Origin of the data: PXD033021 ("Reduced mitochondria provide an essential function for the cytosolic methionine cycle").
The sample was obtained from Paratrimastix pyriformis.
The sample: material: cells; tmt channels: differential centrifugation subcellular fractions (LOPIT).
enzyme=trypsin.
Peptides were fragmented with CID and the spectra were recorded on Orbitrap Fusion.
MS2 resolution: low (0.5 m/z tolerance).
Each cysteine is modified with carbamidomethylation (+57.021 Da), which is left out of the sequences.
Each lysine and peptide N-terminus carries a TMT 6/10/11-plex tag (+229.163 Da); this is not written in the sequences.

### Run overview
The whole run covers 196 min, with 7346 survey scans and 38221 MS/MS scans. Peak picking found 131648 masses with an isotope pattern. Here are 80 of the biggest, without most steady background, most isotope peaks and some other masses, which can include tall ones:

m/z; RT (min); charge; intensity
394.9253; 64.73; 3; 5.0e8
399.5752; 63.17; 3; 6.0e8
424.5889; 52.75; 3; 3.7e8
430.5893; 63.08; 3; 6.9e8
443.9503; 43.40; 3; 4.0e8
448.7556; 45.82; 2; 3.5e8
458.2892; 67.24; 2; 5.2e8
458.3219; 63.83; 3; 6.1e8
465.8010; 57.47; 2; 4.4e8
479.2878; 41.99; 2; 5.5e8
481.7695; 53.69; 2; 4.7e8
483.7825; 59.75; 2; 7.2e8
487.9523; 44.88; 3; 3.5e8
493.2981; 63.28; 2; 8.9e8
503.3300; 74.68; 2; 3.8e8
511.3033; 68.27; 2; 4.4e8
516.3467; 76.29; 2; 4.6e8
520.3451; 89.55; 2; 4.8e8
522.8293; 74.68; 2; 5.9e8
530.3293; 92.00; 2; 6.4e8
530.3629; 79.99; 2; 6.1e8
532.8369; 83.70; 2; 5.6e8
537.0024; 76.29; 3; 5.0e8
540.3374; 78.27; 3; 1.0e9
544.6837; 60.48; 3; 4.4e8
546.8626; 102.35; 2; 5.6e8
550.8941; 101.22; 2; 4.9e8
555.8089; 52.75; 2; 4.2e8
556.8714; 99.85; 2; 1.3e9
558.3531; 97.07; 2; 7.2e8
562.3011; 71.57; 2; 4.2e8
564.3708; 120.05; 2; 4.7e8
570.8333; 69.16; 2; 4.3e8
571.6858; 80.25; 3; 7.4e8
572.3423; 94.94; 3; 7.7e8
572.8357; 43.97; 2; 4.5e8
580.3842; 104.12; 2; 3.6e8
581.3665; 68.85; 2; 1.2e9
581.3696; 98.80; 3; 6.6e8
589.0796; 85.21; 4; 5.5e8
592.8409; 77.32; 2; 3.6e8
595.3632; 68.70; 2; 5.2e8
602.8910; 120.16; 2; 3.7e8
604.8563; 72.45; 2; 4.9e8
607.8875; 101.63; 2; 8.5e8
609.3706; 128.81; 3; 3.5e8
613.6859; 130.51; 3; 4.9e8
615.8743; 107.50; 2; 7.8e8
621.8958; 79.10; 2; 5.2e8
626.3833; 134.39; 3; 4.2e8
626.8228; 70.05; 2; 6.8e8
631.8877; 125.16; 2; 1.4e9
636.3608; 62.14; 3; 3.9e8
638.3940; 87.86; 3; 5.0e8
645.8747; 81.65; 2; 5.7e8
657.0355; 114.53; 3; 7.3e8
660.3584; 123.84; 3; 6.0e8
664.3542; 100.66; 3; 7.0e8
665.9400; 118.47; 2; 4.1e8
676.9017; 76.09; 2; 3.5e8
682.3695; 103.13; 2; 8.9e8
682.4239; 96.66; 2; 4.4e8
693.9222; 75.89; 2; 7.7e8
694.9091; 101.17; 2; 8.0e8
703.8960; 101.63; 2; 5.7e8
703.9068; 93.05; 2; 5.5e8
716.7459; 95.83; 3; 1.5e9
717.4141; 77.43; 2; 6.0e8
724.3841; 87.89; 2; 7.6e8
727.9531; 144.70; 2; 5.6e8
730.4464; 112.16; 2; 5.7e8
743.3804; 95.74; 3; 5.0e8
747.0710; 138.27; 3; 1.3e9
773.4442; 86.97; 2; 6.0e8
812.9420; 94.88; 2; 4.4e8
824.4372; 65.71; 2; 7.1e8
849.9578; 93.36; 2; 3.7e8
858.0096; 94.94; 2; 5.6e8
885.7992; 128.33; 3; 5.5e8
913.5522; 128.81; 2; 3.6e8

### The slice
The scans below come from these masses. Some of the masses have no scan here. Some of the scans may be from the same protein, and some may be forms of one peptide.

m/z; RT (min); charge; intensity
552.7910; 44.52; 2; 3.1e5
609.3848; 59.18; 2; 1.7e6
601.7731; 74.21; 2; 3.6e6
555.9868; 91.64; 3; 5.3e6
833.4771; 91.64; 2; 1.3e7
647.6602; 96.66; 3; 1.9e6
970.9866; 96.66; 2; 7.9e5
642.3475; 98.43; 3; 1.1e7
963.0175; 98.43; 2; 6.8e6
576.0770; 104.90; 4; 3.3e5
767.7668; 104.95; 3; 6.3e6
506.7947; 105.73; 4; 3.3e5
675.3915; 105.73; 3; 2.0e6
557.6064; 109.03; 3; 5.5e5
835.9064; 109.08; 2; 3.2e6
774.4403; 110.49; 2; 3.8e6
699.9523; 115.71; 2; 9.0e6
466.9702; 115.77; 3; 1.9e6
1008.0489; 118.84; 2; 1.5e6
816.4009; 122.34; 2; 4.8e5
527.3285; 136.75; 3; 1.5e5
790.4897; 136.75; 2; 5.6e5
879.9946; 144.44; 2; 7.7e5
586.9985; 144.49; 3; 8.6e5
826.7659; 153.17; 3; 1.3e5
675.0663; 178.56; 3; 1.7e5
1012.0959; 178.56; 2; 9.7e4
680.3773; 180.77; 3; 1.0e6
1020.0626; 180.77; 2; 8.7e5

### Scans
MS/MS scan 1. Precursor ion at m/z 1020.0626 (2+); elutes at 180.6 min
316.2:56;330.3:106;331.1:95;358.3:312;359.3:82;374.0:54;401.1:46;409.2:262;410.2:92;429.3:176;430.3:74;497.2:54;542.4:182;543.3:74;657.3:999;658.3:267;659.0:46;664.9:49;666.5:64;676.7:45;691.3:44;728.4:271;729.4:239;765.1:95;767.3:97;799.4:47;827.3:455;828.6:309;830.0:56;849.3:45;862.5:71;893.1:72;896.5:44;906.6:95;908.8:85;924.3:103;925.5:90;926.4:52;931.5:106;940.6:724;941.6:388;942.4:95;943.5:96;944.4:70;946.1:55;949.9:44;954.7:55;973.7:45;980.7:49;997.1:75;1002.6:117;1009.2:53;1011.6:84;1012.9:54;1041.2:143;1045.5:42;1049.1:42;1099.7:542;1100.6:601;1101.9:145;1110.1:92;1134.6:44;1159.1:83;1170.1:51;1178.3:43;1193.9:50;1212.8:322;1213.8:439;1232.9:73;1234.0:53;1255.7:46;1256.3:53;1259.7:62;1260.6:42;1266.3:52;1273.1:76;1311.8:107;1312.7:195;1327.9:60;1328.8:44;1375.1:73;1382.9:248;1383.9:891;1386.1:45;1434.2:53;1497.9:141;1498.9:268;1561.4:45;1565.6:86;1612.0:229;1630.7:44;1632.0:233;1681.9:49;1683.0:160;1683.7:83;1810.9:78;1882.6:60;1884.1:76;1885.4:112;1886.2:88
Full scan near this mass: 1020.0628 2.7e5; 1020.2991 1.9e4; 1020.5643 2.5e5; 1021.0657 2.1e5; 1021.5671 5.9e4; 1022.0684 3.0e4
Best hit: QALDAVIPAFLFDSFR [0.99]
Source protein: WASH complex subunit 5 (PAPYR_7328, A0ABQ8UDC0)
Marked peaks: b4 = 657.3; b7 = 940.6; y9 = 1099.7; b6 = 827.3; b7+i = 941.6; y10 = 1212.8; b1 = 358.3; b5 = 728.4; b12-NH3 = 1498.9; b4+i = 658.3; y3 = 409.2; y12 = 1382.9; b3 = 542.4; b2 = 429.3; b12-H2O or y13 = 1497.9; y8 = 1002.6; y11 = 1311.8; y7 = 931.5; a1 = 330.3; y6-NH3 = 767.3; y3+i = 410.2; b1+i = 359.3; b3+i = 543.3; y15 = 1681.9; b10 = 1255.7

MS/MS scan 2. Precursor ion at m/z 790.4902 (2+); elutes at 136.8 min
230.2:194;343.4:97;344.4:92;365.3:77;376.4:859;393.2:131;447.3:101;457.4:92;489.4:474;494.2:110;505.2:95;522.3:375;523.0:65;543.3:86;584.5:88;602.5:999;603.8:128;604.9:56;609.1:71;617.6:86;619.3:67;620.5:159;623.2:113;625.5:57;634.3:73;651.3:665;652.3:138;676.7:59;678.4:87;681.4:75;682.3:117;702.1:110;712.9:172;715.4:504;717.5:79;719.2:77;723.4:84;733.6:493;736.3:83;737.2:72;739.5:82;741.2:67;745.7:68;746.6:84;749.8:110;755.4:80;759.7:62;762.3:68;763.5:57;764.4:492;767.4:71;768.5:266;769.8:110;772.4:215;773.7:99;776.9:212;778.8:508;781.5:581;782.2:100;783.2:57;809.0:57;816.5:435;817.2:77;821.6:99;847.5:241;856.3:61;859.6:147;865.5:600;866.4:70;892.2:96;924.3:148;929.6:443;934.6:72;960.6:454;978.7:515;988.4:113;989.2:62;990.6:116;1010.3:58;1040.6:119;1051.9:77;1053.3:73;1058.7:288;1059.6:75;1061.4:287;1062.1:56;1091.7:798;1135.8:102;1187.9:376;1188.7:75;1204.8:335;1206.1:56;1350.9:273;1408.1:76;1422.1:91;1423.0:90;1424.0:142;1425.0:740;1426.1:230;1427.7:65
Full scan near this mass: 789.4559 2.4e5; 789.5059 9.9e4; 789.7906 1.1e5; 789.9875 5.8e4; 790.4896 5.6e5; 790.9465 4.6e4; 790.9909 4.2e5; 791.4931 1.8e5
Best hit: YEELTILLK [0.99]
Source protein: 26S proteasome regulatory subunit 8 (PAPYR_6865, A0ABQ8UED2)
Marked peaks: y3 = 602.5; y1 = 376.4; b7 = 1091.7; b3 = 651.3; b5 = 865.5; precursor-H2O²⁺ = 781.5; b6 = 978.7; y4 = 715.4; b4 = 764.4; y2 = 489.4; b6-H2O = 960.6; y6 = 929.6; y5 = 816.5; y8 = 1187.9; b2 = 522.3; b8 = 1204.8; y7 = 1058.7; b5-H2O = 847.5; b3+i = 652.3; b1 = 393.2; a3 = 623.2; a2 = 494.2; y3-H2O = 584.5; b4-H2O = 746.6; a1 = 365.3; y7+i = 1059.6; b5+i = 866.4

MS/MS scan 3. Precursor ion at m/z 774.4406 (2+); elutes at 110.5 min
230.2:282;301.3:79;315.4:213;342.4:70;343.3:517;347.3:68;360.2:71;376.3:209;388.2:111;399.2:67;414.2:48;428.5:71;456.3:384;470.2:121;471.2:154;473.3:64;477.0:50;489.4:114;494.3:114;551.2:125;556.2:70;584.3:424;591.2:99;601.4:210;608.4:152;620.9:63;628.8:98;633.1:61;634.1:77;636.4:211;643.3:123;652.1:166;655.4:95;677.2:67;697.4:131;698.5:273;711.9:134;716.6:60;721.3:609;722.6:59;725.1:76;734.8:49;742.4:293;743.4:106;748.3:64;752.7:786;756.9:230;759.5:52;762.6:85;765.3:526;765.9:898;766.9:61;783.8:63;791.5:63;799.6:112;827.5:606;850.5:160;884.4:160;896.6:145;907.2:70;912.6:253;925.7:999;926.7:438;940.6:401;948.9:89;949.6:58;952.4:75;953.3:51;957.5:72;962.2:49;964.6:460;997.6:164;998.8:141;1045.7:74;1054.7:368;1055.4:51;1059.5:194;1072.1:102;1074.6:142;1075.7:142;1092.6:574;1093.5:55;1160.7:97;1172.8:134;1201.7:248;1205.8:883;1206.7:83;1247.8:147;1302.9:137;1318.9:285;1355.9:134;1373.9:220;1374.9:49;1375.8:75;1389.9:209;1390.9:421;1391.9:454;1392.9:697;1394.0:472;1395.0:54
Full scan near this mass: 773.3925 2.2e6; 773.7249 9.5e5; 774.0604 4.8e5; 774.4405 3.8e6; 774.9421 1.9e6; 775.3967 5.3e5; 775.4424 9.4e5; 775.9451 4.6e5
Best hit: LLQNELNFTAR [0.99]
Source protein: WASH complex subunit 5 (PAPYR_7328, A0ABQ8UDC0)
Marked peaks: precursor-H2O²⁺ = 765.9; y10 = 1205.8; y6 = 721.3; b5 = 827.5; y9 = 1092.6; b1 = 343.3; y8 = 964.6; b3 = 584.3; b6 = 940.6; b2 = 456.3; b7 = 1054.7; b4 = 698.5; a6 = 912.6; b8 = 1201.7; b10 = 1373.9; a1 = 315.4; y7 = 850.5; y5 = 608.4; y9-H2O = 1074.6; b9 = 1302.9; y4 = 494.3; y10+i = 1206.7; a2 = 428.5; y3 = 347.3; y9+i = 1093.5; b10+i = 1374.9

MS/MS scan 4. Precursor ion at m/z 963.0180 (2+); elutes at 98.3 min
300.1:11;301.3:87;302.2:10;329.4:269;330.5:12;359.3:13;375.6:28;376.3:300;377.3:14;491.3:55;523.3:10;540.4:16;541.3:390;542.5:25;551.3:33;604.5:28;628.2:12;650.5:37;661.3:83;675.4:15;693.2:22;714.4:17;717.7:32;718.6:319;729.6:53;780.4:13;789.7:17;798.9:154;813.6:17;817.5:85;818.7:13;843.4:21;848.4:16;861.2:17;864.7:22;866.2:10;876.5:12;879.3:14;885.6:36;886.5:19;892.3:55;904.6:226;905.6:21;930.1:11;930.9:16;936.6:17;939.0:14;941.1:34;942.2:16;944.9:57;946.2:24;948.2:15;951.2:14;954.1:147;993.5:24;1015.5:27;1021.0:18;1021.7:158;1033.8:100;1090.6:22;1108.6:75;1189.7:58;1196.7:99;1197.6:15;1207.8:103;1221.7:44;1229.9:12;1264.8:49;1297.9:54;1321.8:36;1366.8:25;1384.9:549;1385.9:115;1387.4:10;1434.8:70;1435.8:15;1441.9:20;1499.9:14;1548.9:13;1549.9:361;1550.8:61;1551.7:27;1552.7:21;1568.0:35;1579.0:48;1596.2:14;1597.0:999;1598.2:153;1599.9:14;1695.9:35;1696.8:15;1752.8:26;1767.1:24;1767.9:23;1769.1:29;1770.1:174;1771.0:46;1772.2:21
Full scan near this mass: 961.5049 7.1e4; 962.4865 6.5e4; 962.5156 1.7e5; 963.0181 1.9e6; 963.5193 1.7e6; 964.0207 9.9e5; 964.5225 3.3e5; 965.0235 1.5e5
Best hit: VPDSTYESVGGLDK [0.99]
Source protein: 26S proteasome regulatory subunit 8 (PAPYR_6865, A0ABQ8UED2)
Marked peaks: y13 = 1597.0; y11 = 1384.9; b3 = 541.3; b13 = 1549.9; y5 = 718.6; y1 = 376.3; b1 = 329.4; y7 = 904.6; b7 = 1021.7; y13²⁺ = 798.9; precursor-H2O²⁺ = 954.1; y11+i = 1385.9; b9 = 1207.8; y8 = 1033.8; y9 = 1196.7; a1 = 301.3; y6 = 817.5; y4 = 661.3; b8 = 1108.6; b12 = 1434.8; b13+i = 1550.8; b9-H2O = 1189.7; y2 = 491.3; y10 = 1297.9; b5 = 729.6; b10 = 1264.8; y13-H2O = 1579.0; b11 = 1321.8; y3 = 604.5; y11-H2O = 1366.8; b8-H2O = 1090.6; a6 = 864.7; y11²⁺ = 693.2; y7+i = 905.6; y9+i = 1197.6; b12+i = 1435.8; y1+i = 377.3; y6+i = 818.7

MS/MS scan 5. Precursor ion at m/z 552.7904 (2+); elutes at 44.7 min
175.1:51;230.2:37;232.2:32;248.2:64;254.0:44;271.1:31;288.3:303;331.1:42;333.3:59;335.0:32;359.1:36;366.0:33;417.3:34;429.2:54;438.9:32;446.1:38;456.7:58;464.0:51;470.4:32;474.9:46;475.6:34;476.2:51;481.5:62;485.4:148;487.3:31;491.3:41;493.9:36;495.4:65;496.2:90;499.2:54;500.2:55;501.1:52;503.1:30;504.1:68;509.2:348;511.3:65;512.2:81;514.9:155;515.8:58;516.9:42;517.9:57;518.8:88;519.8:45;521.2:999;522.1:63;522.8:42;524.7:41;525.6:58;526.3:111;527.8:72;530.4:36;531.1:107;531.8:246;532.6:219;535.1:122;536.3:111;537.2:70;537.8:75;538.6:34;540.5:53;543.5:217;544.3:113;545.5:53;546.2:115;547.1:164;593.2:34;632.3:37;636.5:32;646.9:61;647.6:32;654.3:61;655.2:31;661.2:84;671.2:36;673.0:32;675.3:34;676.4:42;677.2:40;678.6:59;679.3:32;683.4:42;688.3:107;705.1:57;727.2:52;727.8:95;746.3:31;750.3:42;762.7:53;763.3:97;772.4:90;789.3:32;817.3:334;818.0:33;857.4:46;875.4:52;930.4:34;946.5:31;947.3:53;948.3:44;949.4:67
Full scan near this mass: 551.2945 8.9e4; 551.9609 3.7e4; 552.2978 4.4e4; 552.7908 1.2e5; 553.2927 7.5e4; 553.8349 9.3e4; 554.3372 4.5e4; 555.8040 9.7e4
Best hit: EAEEELR [0.75]
Source protein: WASH complex subunit 5 (PAPYR_7328, A0ABQ8UDC0), if the peptide is right
Marked peaks: b5 = 817.3; y2 = 288.3; precursor-H2O²⁺ = 543.5; y4 = 546.2; b4 = 688.3; a3 = 531.1; y1 = 175.1; b1 = 359.1; b6 = 930.4; y5 = 675.3; y3 = 417.3; y6 = 746.3

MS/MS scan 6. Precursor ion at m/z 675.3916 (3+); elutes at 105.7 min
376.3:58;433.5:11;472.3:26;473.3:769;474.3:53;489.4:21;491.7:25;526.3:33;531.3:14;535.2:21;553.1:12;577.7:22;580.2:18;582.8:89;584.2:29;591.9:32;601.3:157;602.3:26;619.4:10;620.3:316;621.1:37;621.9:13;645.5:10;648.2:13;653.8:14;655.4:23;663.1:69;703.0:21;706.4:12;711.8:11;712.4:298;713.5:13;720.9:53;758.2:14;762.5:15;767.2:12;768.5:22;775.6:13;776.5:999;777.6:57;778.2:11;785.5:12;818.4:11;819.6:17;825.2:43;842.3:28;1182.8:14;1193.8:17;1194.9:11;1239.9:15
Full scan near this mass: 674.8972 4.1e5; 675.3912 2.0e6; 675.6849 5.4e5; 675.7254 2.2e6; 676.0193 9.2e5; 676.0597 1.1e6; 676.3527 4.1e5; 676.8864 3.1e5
Best hit: HPELFESLGIAQPK [0.99]
Source protein: 26S proteasome regulatory subunit 8 (PAPYR_6865, A0ABQ8UED2)
Marked peaks: b12²⁺ = 776.5; y2 = 473.3; b9²⁺ = 620.3; b11²⁺ = 712.4; y3 = 601.3; b8-H2O²⁺ = 582.8; y1 = 376.3; y2+i = 474.3; b7-H2O²⁺ = 526.3; b8²⁺ = 591.9; y3+i = 602.3; b6²⁺ = 491.7; y4-NH3 = 655.4; y5-NH3 = 768.5; b7²⁺ = 535.2

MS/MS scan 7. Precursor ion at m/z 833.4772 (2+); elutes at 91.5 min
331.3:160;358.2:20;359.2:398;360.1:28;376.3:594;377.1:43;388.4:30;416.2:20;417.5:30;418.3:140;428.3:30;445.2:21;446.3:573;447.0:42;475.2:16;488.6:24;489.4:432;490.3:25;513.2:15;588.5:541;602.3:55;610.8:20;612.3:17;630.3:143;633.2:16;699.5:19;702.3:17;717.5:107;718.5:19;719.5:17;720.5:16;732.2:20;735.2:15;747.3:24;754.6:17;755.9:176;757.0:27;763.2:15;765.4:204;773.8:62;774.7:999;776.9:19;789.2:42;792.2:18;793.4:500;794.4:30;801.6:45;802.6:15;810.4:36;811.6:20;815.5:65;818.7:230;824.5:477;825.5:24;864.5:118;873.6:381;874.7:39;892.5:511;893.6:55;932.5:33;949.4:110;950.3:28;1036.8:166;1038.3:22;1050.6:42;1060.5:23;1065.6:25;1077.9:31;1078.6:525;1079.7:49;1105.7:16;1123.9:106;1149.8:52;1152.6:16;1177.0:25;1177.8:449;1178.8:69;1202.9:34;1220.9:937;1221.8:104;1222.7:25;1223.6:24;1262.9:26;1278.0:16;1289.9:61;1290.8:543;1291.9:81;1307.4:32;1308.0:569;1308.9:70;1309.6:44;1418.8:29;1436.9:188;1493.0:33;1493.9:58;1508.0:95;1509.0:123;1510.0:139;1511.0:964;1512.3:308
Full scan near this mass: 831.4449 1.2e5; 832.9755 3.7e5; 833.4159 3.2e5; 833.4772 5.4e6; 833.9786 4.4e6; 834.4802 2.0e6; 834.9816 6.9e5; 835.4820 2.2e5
Best hit: ESPSYVGEVIK [0.99]
Source protein: 26S proteasome regulatory subunit 8 (PAPYR_6865, A0ABQ8UED2)
Marked peaks: y5 = 774.7; y9 = 1220.9; y1 = 376.3; b2 = 446.3; y10 = 1308.0; b10 = 1290.8; y3 = 588.5; b8 = 1078.6; b6 = 892.5; b5 = 793.4; precursor-H2O²⁺ = 824.5; b9 = 1177.8; y2 = 489.4; b1 = 359.2; y6 = 873.6; a5 = 765.4; y7 = 1036.8; a1 = 331.3; b4 = 630.3; a2 = 418.3; a6 = 864.5; b7 = 949.4; y4 = 717.5; y8 = 1123.9; y9+i = 1221.8; b10+i = 1291.9; y10+i = 1308.9; b9+i = 1178.8; y10-H2O = 1289.9; b6+i = 893.6; a9 = 1149.8; b8+i = 1079.7; y1+i = 377.1; a8 = 1050.6; y6+i = 874.7; b5+i = 794.4; b1+i = 360.1; b7+i = 950.3; y2+i = 490.3; b8-H2O = 1060.5; y4+i = 718.5

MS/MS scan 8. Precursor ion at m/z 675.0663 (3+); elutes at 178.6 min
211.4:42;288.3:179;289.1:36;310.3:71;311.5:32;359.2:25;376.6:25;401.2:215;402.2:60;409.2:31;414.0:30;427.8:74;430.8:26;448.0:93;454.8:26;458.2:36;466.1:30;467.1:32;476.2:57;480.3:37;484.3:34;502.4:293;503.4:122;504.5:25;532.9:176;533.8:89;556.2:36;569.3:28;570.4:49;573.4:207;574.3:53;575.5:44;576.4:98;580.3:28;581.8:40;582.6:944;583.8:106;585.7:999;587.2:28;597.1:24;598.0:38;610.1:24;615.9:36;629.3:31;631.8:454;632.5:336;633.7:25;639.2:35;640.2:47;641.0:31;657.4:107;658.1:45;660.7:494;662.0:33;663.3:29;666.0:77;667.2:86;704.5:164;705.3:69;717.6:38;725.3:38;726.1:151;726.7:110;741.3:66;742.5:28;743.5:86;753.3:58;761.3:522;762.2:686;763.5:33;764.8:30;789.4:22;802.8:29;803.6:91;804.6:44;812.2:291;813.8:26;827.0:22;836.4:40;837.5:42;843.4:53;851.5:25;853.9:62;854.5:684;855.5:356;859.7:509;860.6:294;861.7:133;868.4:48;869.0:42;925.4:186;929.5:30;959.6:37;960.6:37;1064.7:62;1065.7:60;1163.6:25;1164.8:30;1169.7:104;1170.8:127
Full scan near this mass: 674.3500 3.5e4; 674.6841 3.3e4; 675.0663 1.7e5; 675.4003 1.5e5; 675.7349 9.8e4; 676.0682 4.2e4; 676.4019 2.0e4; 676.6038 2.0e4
Best hit: EPIDGIPLVVGMATLLR [0.99]
Source protein: WASH complex subunit 5 (PAPYR_7328, A0ABQ8UDC0)
Marked peaks: y11²⁺ = 585.7; b9²⁺ = 582.6; b6 = 854.5; y7 or b13²⁺ = 761.3; b15-H2O²⁺ = 859.7; b11²⁺ = 660.7; b10²⁺ = 631.8; b6+i = 855.5; y4 = 502.4; b14²⁺ = 812.2; y3 = 401.2; y5 = 573.4; b16²⁺ = 925.4; y2 = 288.3; b8²⁺ = 532.9; y6 = 704.5; b12²⁺ = 726.1; y4+i = 503.4; y11 = 1169.7; y11-H2O²⁺ = 576.4; y7-H2O = 743.5; y6+i = 705.3; b8 = 1064.7; y3+i = 402.2; y5+i = 574.3; b6-H2O = 836.4; y9²⁺ = 480.3; y9 = 959.6; b3 = 569.3; y8²⁺ = 430.8; b1 = 359.2; b9 = 1163.6

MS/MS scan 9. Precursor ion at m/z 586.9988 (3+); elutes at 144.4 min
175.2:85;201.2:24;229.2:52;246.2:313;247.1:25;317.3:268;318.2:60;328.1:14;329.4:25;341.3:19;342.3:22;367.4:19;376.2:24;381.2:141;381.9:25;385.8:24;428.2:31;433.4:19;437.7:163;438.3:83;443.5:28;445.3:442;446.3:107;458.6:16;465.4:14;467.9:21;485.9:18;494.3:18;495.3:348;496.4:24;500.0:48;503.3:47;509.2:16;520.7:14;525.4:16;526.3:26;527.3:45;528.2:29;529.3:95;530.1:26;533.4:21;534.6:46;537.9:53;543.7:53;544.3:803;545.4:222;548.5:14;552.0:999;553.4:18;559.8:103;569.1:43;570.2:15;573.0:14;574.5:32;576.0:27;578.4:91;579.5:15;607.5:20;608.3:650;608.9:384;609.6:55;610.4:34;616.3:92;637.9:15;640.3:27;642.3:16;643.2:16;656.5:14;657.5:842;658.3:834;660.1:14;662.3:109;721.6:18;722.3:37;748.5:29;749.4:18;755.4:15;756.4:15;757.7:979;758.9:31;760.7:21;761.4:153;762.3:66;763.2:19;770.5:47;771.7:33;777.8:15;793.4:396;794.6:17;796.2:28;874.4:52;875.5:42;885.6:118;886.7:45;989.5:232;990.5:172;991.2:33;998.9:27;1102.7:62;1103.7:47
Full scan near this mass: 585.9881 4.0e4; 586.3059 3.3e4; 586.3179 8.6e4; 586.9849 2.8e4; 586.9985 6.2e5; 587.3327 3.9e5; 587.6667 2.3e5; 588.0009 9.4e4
Best hit: SSEEVLDILVQAAR [0.99]
Source protein: Radial spoke protein 7 (PAPYR_8777, A0ABQ8UDY9)
Marked peaks: b8²⁺ = 552.0; b12²⁺ = 757.7; y6 = 657.5; y5 = 544.3; b9²⁺ = 608.3; y4 = 445.3; b13²⁺ = 793.4; b7²⁺ = 495.3; y2 = 246.2; y3 or b1 = 317.3; b7 = 989.5; y5+i = 545.4; b7+i = 990.5; b6²⁺ = 437.7; b5 = 761.4; b5²⁺ = 381.2; y8 = 885.6; b4 = 662.3; y4+i = 446.3; y1 = 175.2; b5+i = 762.3; b8 = 1102.7; y2-NH3 = 229.2; y9²⁺ = 500.0; b8+i = 1103.7; y7 = 770.5; y8+i = 886.7; y5-NH3 = 527.3; y4-NH3 = 428.2; b12-H2O²⁺ = 748.5; y8²⁺ = 443.5; y5-H2O = 526.3; y7²⁺ = 385.8; a2 = 376.2; b3 = 533.4

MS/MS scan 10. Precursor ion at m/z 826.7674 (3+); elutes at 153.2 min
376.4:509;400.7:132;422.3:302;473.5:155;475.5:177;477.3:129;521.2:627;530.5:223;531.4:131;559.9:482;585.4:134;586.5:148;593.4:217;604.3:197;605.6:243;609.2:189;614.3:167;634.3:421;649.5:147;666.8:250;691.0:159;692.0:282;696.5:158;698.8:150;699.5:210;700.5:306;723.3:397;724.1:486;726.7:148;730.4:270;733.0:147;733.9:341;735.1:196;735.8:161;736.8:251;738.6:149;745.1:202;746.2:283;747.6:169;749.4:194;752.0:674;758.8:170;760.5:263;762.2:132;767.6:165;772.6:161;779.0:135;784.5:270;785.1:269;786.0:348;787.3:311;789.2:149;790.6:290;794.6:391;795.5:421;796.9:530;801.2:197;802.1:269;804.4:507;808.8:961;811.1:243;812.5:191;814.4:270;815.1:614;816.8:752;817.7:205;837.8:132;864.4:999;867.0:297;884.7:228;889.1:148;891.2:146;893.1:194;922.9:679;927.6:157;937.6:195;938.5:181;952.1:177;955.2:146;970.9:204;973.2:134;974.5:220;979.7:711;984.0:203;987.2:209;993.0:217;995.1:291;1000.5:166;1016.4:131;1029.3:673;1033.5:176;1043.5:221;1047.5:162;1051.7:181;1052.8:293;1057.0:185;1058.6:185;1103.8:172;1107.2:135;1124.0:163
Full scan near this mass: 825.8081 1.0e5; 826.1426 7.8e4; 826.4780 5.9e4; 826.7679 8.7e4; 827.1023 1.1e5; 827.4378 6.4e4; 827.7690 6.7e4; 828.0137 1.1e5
Best hit: IDGFGAAGEAVDIGATAVLVCSR [0.90]
Source protein: Acyltransferase 3 domain-containing protein (PAPYR_9297, A0ABQ8U8Q0)
Marked peaks: b17-H2O²⁺ = 864.4; b19²⁺ = 979.7; b18²⁺ = 922.9; b14²⁺ = 752.0; b20²⁺ = 1029.3; y4 = 521.2; y7 = 804.4; y5 = 634.3; b13²⁺ = 723.3; b15²⁺ = 787.3; y3 = 422.3; y10 = 1033.5; b9 = 1047.5

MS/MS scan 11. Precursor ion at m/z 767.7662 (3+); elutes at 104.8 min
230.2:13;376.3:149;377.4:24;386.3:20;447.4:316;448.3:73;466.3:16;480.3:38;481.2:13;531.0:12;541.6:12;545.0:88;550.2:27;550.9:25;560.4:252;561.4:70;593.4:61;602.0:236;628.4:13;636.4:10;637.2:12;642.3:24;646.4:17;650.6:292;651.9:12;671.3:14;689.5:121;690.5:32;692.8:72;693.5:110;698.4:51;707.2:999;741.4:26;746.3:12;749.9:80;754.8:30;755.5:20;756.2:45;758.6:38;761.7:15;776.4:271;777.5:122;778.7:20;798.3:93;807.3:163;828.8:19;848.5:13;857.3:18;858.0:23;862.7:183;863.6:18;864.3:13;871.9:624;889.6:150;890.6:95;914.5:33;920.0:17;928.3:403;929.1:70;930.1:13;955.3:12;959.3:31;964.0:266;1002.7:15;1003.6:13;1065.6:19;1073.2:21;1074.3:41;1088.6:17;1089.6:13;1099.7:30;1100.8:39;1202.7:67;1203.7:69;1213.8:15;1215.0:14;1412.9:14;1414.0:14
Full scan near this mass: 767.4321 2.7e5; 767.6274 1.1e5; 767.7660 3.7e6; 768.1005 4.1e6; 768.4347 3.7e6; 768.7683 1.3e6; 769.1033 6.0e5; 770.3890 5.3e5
Best hit: RPYPSEENPLLSELAK [0.99]
Source protein: WASH complex subunit 5 (PAPYR_7328, A0ABQ8UDC0)
Marked peaks: b10²⁺ = 707.2; b13²⁺ = 871.9; b14²⁺ = 928.3; y2 = 447.4; b9²⁺ = 650.6; y5 = 776.4; b15²⁺ = 964.0; y3 = 560.4; b8²⁺ = 602.0; b13-H2O²⁺ = 862.7; b12²⁺ = 807.3; y6 = 889.6; y1 = 376.3; y5+i = 777.5; y4 = 689.5; y6+i = 890.6; b12-H2O²⁺ or b12-NH3²⁺ = 798.3; b7²⁺ = 545.0; y2+i = 448.3; y3+i = 561.4; b8 = 1202.7; b6²⁺ = 480.3; y4+i = 690.5; y8 = 1099.7; y1+i = 377.4; b1 = 386.3

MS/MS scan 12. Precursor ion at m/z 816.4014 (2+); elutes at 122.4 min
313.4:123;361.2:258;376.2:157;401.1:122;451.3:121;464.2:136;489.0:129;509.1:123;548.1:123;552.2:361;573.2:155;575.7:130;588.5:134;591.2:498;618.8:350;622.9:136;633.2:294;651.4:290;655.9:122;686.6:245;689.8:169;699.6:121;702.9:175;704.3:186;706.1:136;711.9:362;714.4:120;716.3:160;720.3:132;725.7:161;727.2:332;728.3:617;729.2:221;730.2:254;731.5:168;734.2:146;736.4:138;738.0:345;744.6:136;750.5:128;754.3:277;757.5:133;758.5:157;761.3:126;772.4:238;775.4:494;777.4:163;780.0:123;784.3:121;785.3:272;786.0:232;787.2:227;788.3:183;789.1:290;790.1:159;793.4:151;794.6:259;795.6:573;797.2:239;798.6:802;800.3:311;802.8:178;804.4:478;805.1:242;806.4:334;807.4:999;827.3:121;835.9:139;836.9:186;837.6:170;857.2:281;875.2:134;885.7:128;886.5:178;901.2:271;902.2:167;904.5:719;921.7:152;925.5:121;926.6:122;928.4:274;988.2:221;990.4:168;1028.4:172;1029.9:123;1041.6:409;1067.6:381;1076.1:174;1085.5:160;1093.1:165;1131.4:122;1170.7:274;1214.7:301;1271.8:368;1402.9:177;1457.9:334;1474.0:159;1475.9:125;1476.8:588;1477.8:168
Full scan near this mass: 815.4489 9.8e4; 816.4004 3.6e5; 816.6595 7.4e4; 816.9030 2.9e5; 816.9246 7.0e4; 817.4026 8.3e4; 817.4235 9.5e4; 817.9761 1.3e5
Best hit: MTELAEYFGGER [0.99]
Source protein: WASH complex subunit 5 (PAPYR_7328, A0ABQ8UDC0)
Marked peaks: precursor-H2O²⁺ = 807.4; b6 = 904.5; y6 = 728.3; b3 = 591.2; b5 = 775.4; y9 = 1041.6; b7 = 1067.6; y11 = 1271.8; b11 = 1457.9; b8 = 1214.7; y8 = 928.4; y10 = 1170.7; y3 or b1 = 361.2; b4-H2O = 686.6; y6+i = 729.2; b4 = 704.3; b6-H2O = 886.5; b3-H2O = 573.2; b5-H2O = 757.5

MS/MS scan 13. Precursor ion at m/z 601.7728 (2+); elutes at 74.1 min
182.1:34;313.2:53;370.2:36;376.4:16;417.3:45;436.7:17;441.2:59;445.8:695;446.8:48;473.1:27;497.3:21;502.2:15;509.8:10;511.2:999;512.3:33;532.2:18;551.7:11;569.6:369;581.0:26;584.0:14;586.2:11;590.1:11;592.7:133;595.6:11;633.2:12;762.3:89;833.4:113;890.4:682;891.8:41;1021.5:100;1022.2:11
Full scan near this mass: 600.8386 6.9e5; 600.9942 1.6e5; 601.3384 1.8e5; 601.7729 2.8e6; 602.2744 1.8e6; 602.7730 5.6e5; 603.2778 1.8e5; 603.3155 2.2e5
Best hit: AACTEAGMY [0.99]
Source protein: 26S proteasome regulatory subunit 8 (PAPYR_6865, A0ABQ8UED2)
Marked peaks: b7 = 890.4; precursor-H2O²⁺ = 592.7; b6 = 833.4; b8 = 1021.5; b5 = 762.3; y4 = 441.2; y2 = 313.2; y3 = 370.2; y1 = 182.1

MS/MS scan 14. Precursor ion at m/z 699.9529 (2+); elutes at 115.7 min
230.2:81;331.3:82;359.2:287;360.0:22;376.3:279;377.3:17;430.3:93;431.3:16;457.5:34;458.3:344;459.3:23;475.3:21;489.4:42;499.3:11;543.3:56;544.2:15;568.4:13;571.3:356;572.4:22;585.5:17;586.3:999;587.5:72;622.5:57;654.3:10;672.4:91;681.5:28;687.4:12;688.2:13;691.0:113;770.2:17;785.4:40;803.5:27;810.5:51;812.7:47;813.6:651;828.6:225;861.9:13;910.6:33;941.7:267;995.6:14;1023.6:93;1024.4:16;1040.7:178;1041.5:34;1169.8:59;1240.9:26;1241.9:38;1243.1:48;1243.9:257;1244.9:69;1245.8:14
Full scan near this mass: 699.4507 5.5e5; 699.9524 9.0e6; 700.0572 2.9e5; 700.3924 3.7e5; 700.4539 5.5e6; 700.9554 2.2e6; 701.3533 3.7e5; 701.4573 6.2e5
Best hit: EVIELPIK [0.99]
Source protein: 26S proteasome regulatory subunit 8 (PAPYR_6865, A0ABQ8UED2)
Marked peaks: y3 = 586.3; b5 = 813.6; b3 = 571.3; b2 = 458.3; b1 = 359.2; y1 = 376.3; y6 = 941.7; y5 = 828.6; y7 = 1040.7; precursor-H2O²⁺ = 691.0; b7 = 1023.6; a2 = 430.3; a4 = 672.4; a1 = 331.3; y3+i = 587.5; a3 = 543.3; y5-H2O = 810.5; y2 = 489.4; a5 = 785.4; y7+i = 1041.5; b6 = 910.6; y4-H2O = 681.5; b2+i = 459.3; b3+i = 572.4; y1+i = 377.3; y3-H2O = 568.4

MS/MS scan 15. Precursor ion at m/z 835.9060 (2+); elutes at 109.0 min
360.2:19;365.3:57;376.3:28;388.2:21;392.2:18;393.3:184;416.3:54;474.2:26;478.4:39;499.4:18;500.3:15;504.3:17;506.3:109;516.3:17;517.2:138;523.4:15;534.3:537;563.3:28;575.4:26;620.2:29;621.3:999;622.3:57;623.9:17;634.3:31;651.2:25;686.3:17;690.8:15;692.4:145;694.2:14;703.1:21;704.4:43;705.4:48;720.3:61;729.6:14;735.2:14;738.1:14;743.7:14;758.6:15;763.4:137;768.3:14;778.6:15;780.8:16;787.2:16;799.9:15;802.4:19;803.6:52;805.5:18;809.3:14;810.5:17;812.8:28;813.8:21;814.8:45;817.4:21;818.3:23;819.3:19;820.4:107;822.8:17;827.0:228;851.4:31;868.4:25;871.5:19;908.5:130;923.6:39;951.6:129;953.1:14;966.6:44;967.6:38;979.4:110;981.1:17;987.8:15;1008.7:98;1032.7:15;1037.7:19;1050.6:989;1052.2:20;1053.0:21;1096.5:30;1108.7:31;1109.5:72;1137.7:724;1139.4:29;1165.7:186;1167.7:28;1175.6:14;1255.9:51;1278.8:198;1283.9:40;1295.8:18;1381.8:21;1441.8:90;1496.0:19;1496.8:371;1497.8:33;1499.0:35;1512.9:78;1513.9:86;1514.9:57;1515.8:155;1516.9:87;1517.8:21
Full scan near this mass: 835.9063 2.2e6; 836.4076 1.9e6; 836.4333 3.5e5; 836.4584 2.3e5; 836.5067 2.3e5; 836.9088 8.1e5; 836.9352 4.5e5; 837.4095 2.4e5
Best hit: YLDAAGMGEPFDR [0.99]
Source protein: WASH complex subunit 5 (PAPYR_7328, A0ABQ8UDC0)
Marked peaks: b3 = 621.3; y10 = 1050.6; b9 = 1137.7; y4 = 534.3; b12 = 1496.8; precursor-H2O²⁺ = 827.0; y12 = 1278.8; y11 = 1165.7; b1 = 393.3; b4 = 692.4; b5 = 763.4; y8 = 908.5; b7 = 951.6; y9 = 979.4; b2 = 506.3; b6 = 820.4; b8 = 1008.7; y6 = 720.3; a1 = 365.3; b3+i = 622.3; a7 = 923.6; a2 = 478.4; b12+i = 1497.8; y7 = 851.4; b11 = 1381.8

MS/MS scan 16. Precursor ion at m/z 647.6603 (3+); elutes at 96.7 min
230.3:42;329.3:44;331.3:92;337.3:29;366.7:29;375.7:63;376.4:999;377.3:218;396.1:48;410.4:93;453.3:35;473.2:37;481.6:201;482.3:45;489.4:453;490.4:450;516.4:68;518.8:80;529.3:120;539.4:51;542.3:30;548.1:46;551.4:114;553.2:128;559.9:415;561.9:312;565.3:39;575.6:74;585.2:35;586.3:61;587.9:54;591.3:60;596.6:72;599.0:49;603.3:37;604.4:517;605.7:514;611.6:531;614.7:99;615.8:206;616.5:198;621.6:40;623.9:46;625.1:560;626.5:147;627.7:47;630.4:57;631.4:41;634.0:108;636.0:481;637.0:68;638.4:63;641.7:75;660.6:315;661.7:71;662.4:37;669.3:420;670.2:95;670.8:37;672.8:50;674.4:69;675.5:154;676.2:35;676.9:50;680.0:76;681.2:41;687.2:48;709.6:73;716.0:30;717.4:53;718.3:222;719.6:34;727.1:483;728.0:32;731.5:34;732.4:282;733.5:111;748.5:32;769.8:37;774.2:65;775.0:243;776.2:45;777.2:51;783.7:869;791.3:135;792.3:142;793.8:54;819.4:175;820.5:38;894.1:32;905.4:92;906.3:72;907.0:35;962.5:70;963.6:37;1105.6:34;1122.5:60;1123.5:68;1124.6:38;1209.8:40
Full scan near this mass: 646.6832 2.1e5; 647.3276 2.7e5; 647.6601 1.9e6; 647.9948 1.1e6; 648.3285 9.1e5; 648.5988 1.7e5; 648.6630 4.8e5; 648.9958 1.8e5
Best hit: VAEMMNGCSGADLK [0.99]
Source protein: 26S proteasome regulatory subunit 8 (PAPYR_6865, A0ABQ8UED2)
Marked peaks: y1 = 376.4; b13²⁺ = 783.7; b10-H2O²⁺ = 625.1; y3 = 604.4; b9²⁺ = 605.7; b12²⁺ = 727.1; y2 = 489.4; b11²⁺ = 669.3; b11-H2O²⁺ or b4 = 660.6; b8²⁺ = 561.9; y5 = 732.4; b12-H2O²⁺ or b12-NH3²⁺ = 718.3; y1+i = 377.3; y6 = 819.4; y4 = 675.5; b5 = 791.3; b3 = 529.3; y5+i = 733.5; b10²⁺ = 634.0; y6²⁺ = 410.4; b6 = 905.4; y8²⁺ = 518.8; b7 = 962.5; b8 = 1122.5; b1 = 329.3; y6+i = 820.5; b7+i = 963.6

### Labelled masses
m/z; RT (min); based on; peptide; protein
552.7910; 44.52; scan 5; EAEEELR (uncertain); WASH complex subunit 5 (A0ABQ8UDC0), if the peptide is right
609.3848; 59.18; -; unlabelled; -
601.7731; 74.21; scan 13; AACTEAGMY; 26S proteasome regulatory subunit 8 (A0ABQ8UED2)
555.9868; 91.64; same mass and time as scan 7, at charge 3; ESPSYVGEVIK; 26S proteasome regulatory subunit 8 (A0ABQ8UED2)
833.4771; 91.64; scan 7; ESPSYVGEVIK; 26S proteasome regulatory subunit 8 (A0ABQ8UED2)
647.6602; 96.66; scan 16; VAEMMNGCSGADLK; 26S proteasome regulatory subunit 8 (A0ABQ8UED2)
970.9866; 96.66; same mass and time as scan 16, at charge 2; VAEMMNGCSGADLK; 26S proteasome regulatory subunit 8 (A0ABQ8UED2)
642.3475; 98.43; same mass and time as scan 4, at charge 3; VPDSTYESVGGLDK; 26S proteasome regulatory subunit 8 (A0ABQ8UED2)
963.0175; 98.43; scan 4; VPDSTYESVGGLDK; 26S proteasome regulatory subunit 8 (A0ABQ8UED2)
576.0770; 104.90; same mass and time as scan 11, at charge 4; RPYPSEENPLLSELAK; WASH complex subunit 5 (A0ABQ8UDC0)
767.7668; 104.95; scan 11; RPYPSEENPLLSELAK; WASH complex subunit 5 (A0ABQ8UDC0)
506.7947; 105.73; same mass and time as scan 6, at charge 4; HPELFESLGIAQPK; 26S proteasome regulatory subunit 8 (A0ABQ8UED2)
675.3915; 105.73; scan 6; HPELFESLGIAQPK; 26S proteasome regulatory subunit 8 (A0ABQ8UED2)
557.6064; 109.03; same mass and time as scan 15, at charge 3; YLDAAGMGEPFDR; WASH complex subunit 5 (A0ABQ8UDC0)
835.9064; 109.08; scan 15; YLDAAGMGEPFDR; WASH complex subunit 5 (A0ABQ8UDC0)
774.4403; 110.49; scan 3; LLQNELNFTAR; WASH complex subunit 5 (A0ABQ8UDC0)
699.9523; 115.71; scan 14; EVIELPIK; 26S proteasome regulatory subunit 8 (A0ABQ8UED2)
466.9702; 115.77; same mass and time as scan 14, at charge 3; EVIELPIK; 26S proteasome regulatory subunit 8 (A0ABQ8UED2)
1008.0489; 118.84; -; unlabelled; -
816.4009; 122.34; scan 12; MTELAEYFGGER; WASH complex subunit 5 (A0ABQ8UDC0)
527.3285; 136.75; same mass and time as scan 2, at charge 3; YEELTILLK; 26S proteasome regulatory subunit 8 (A0ABQ8UED2)
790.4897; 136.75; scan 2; YEELTILLK; 26S proteasome regulatory subunit 8 (A0ABQ8UED2)
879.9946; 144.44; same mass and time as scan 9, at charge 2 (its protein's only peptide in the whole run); SSEEVLDILVQAAR; Radial spoke protein 7 (A0ABQ8UDY9) (rests on one peptide)
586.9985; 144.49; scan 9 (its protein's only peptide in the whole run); SSEEVLDILVQAAR; Radial spoke protein 7 (A0ABQ8UDY9) (rests on one peptide)
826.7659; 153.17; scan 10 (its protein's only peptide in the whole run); IDGFGAAGEAVDIGATAVLVCSR; Acyltransferase 3 domain-containing protein (A0ABQ8U8Q0) (rests on one peptide)
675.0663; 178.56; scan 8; EPIDGIPLVVGMATLLR; WASH complex subunit 5 (A0ABQ8UDC0)
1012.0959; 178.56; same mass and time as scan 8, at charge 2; EPIDGIPLVVGMATLLR; WASH complex subunit 5 (A0ABQ8UDC0)
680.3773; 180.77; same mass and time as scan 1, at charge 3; QALDAVIPAFLFDSFR; WASH complex subunit 5 (A0ABQ8UDC0)
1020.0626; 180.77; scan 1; QALDAVIPAFLFDSFR; WASH complex subunit 5 (A0ABQ8UDC0)

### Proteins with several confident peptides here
- Scans 1, 3, 8, 11, 12 and 15: 6 peptides of WASH complex subunit 5 (PAPYR_7328, A0ABQ8UDC0). These scans cover residues 438-449, 1003-1013, 1044-1072, 1117-1133 and 1197-1212 of its 1213 residues. Scan 5 may belong here too.
- Scans 2, 4, 6, 7, 13, 14 and 16: 7 peptides of 26S proteasome regulatory subunit 8 (PAPYR_6865, A0ABQ8UED2). These scans cover residues 9-17, 49-59, 124-137, 144-165 and 328-350 of its 387 residues.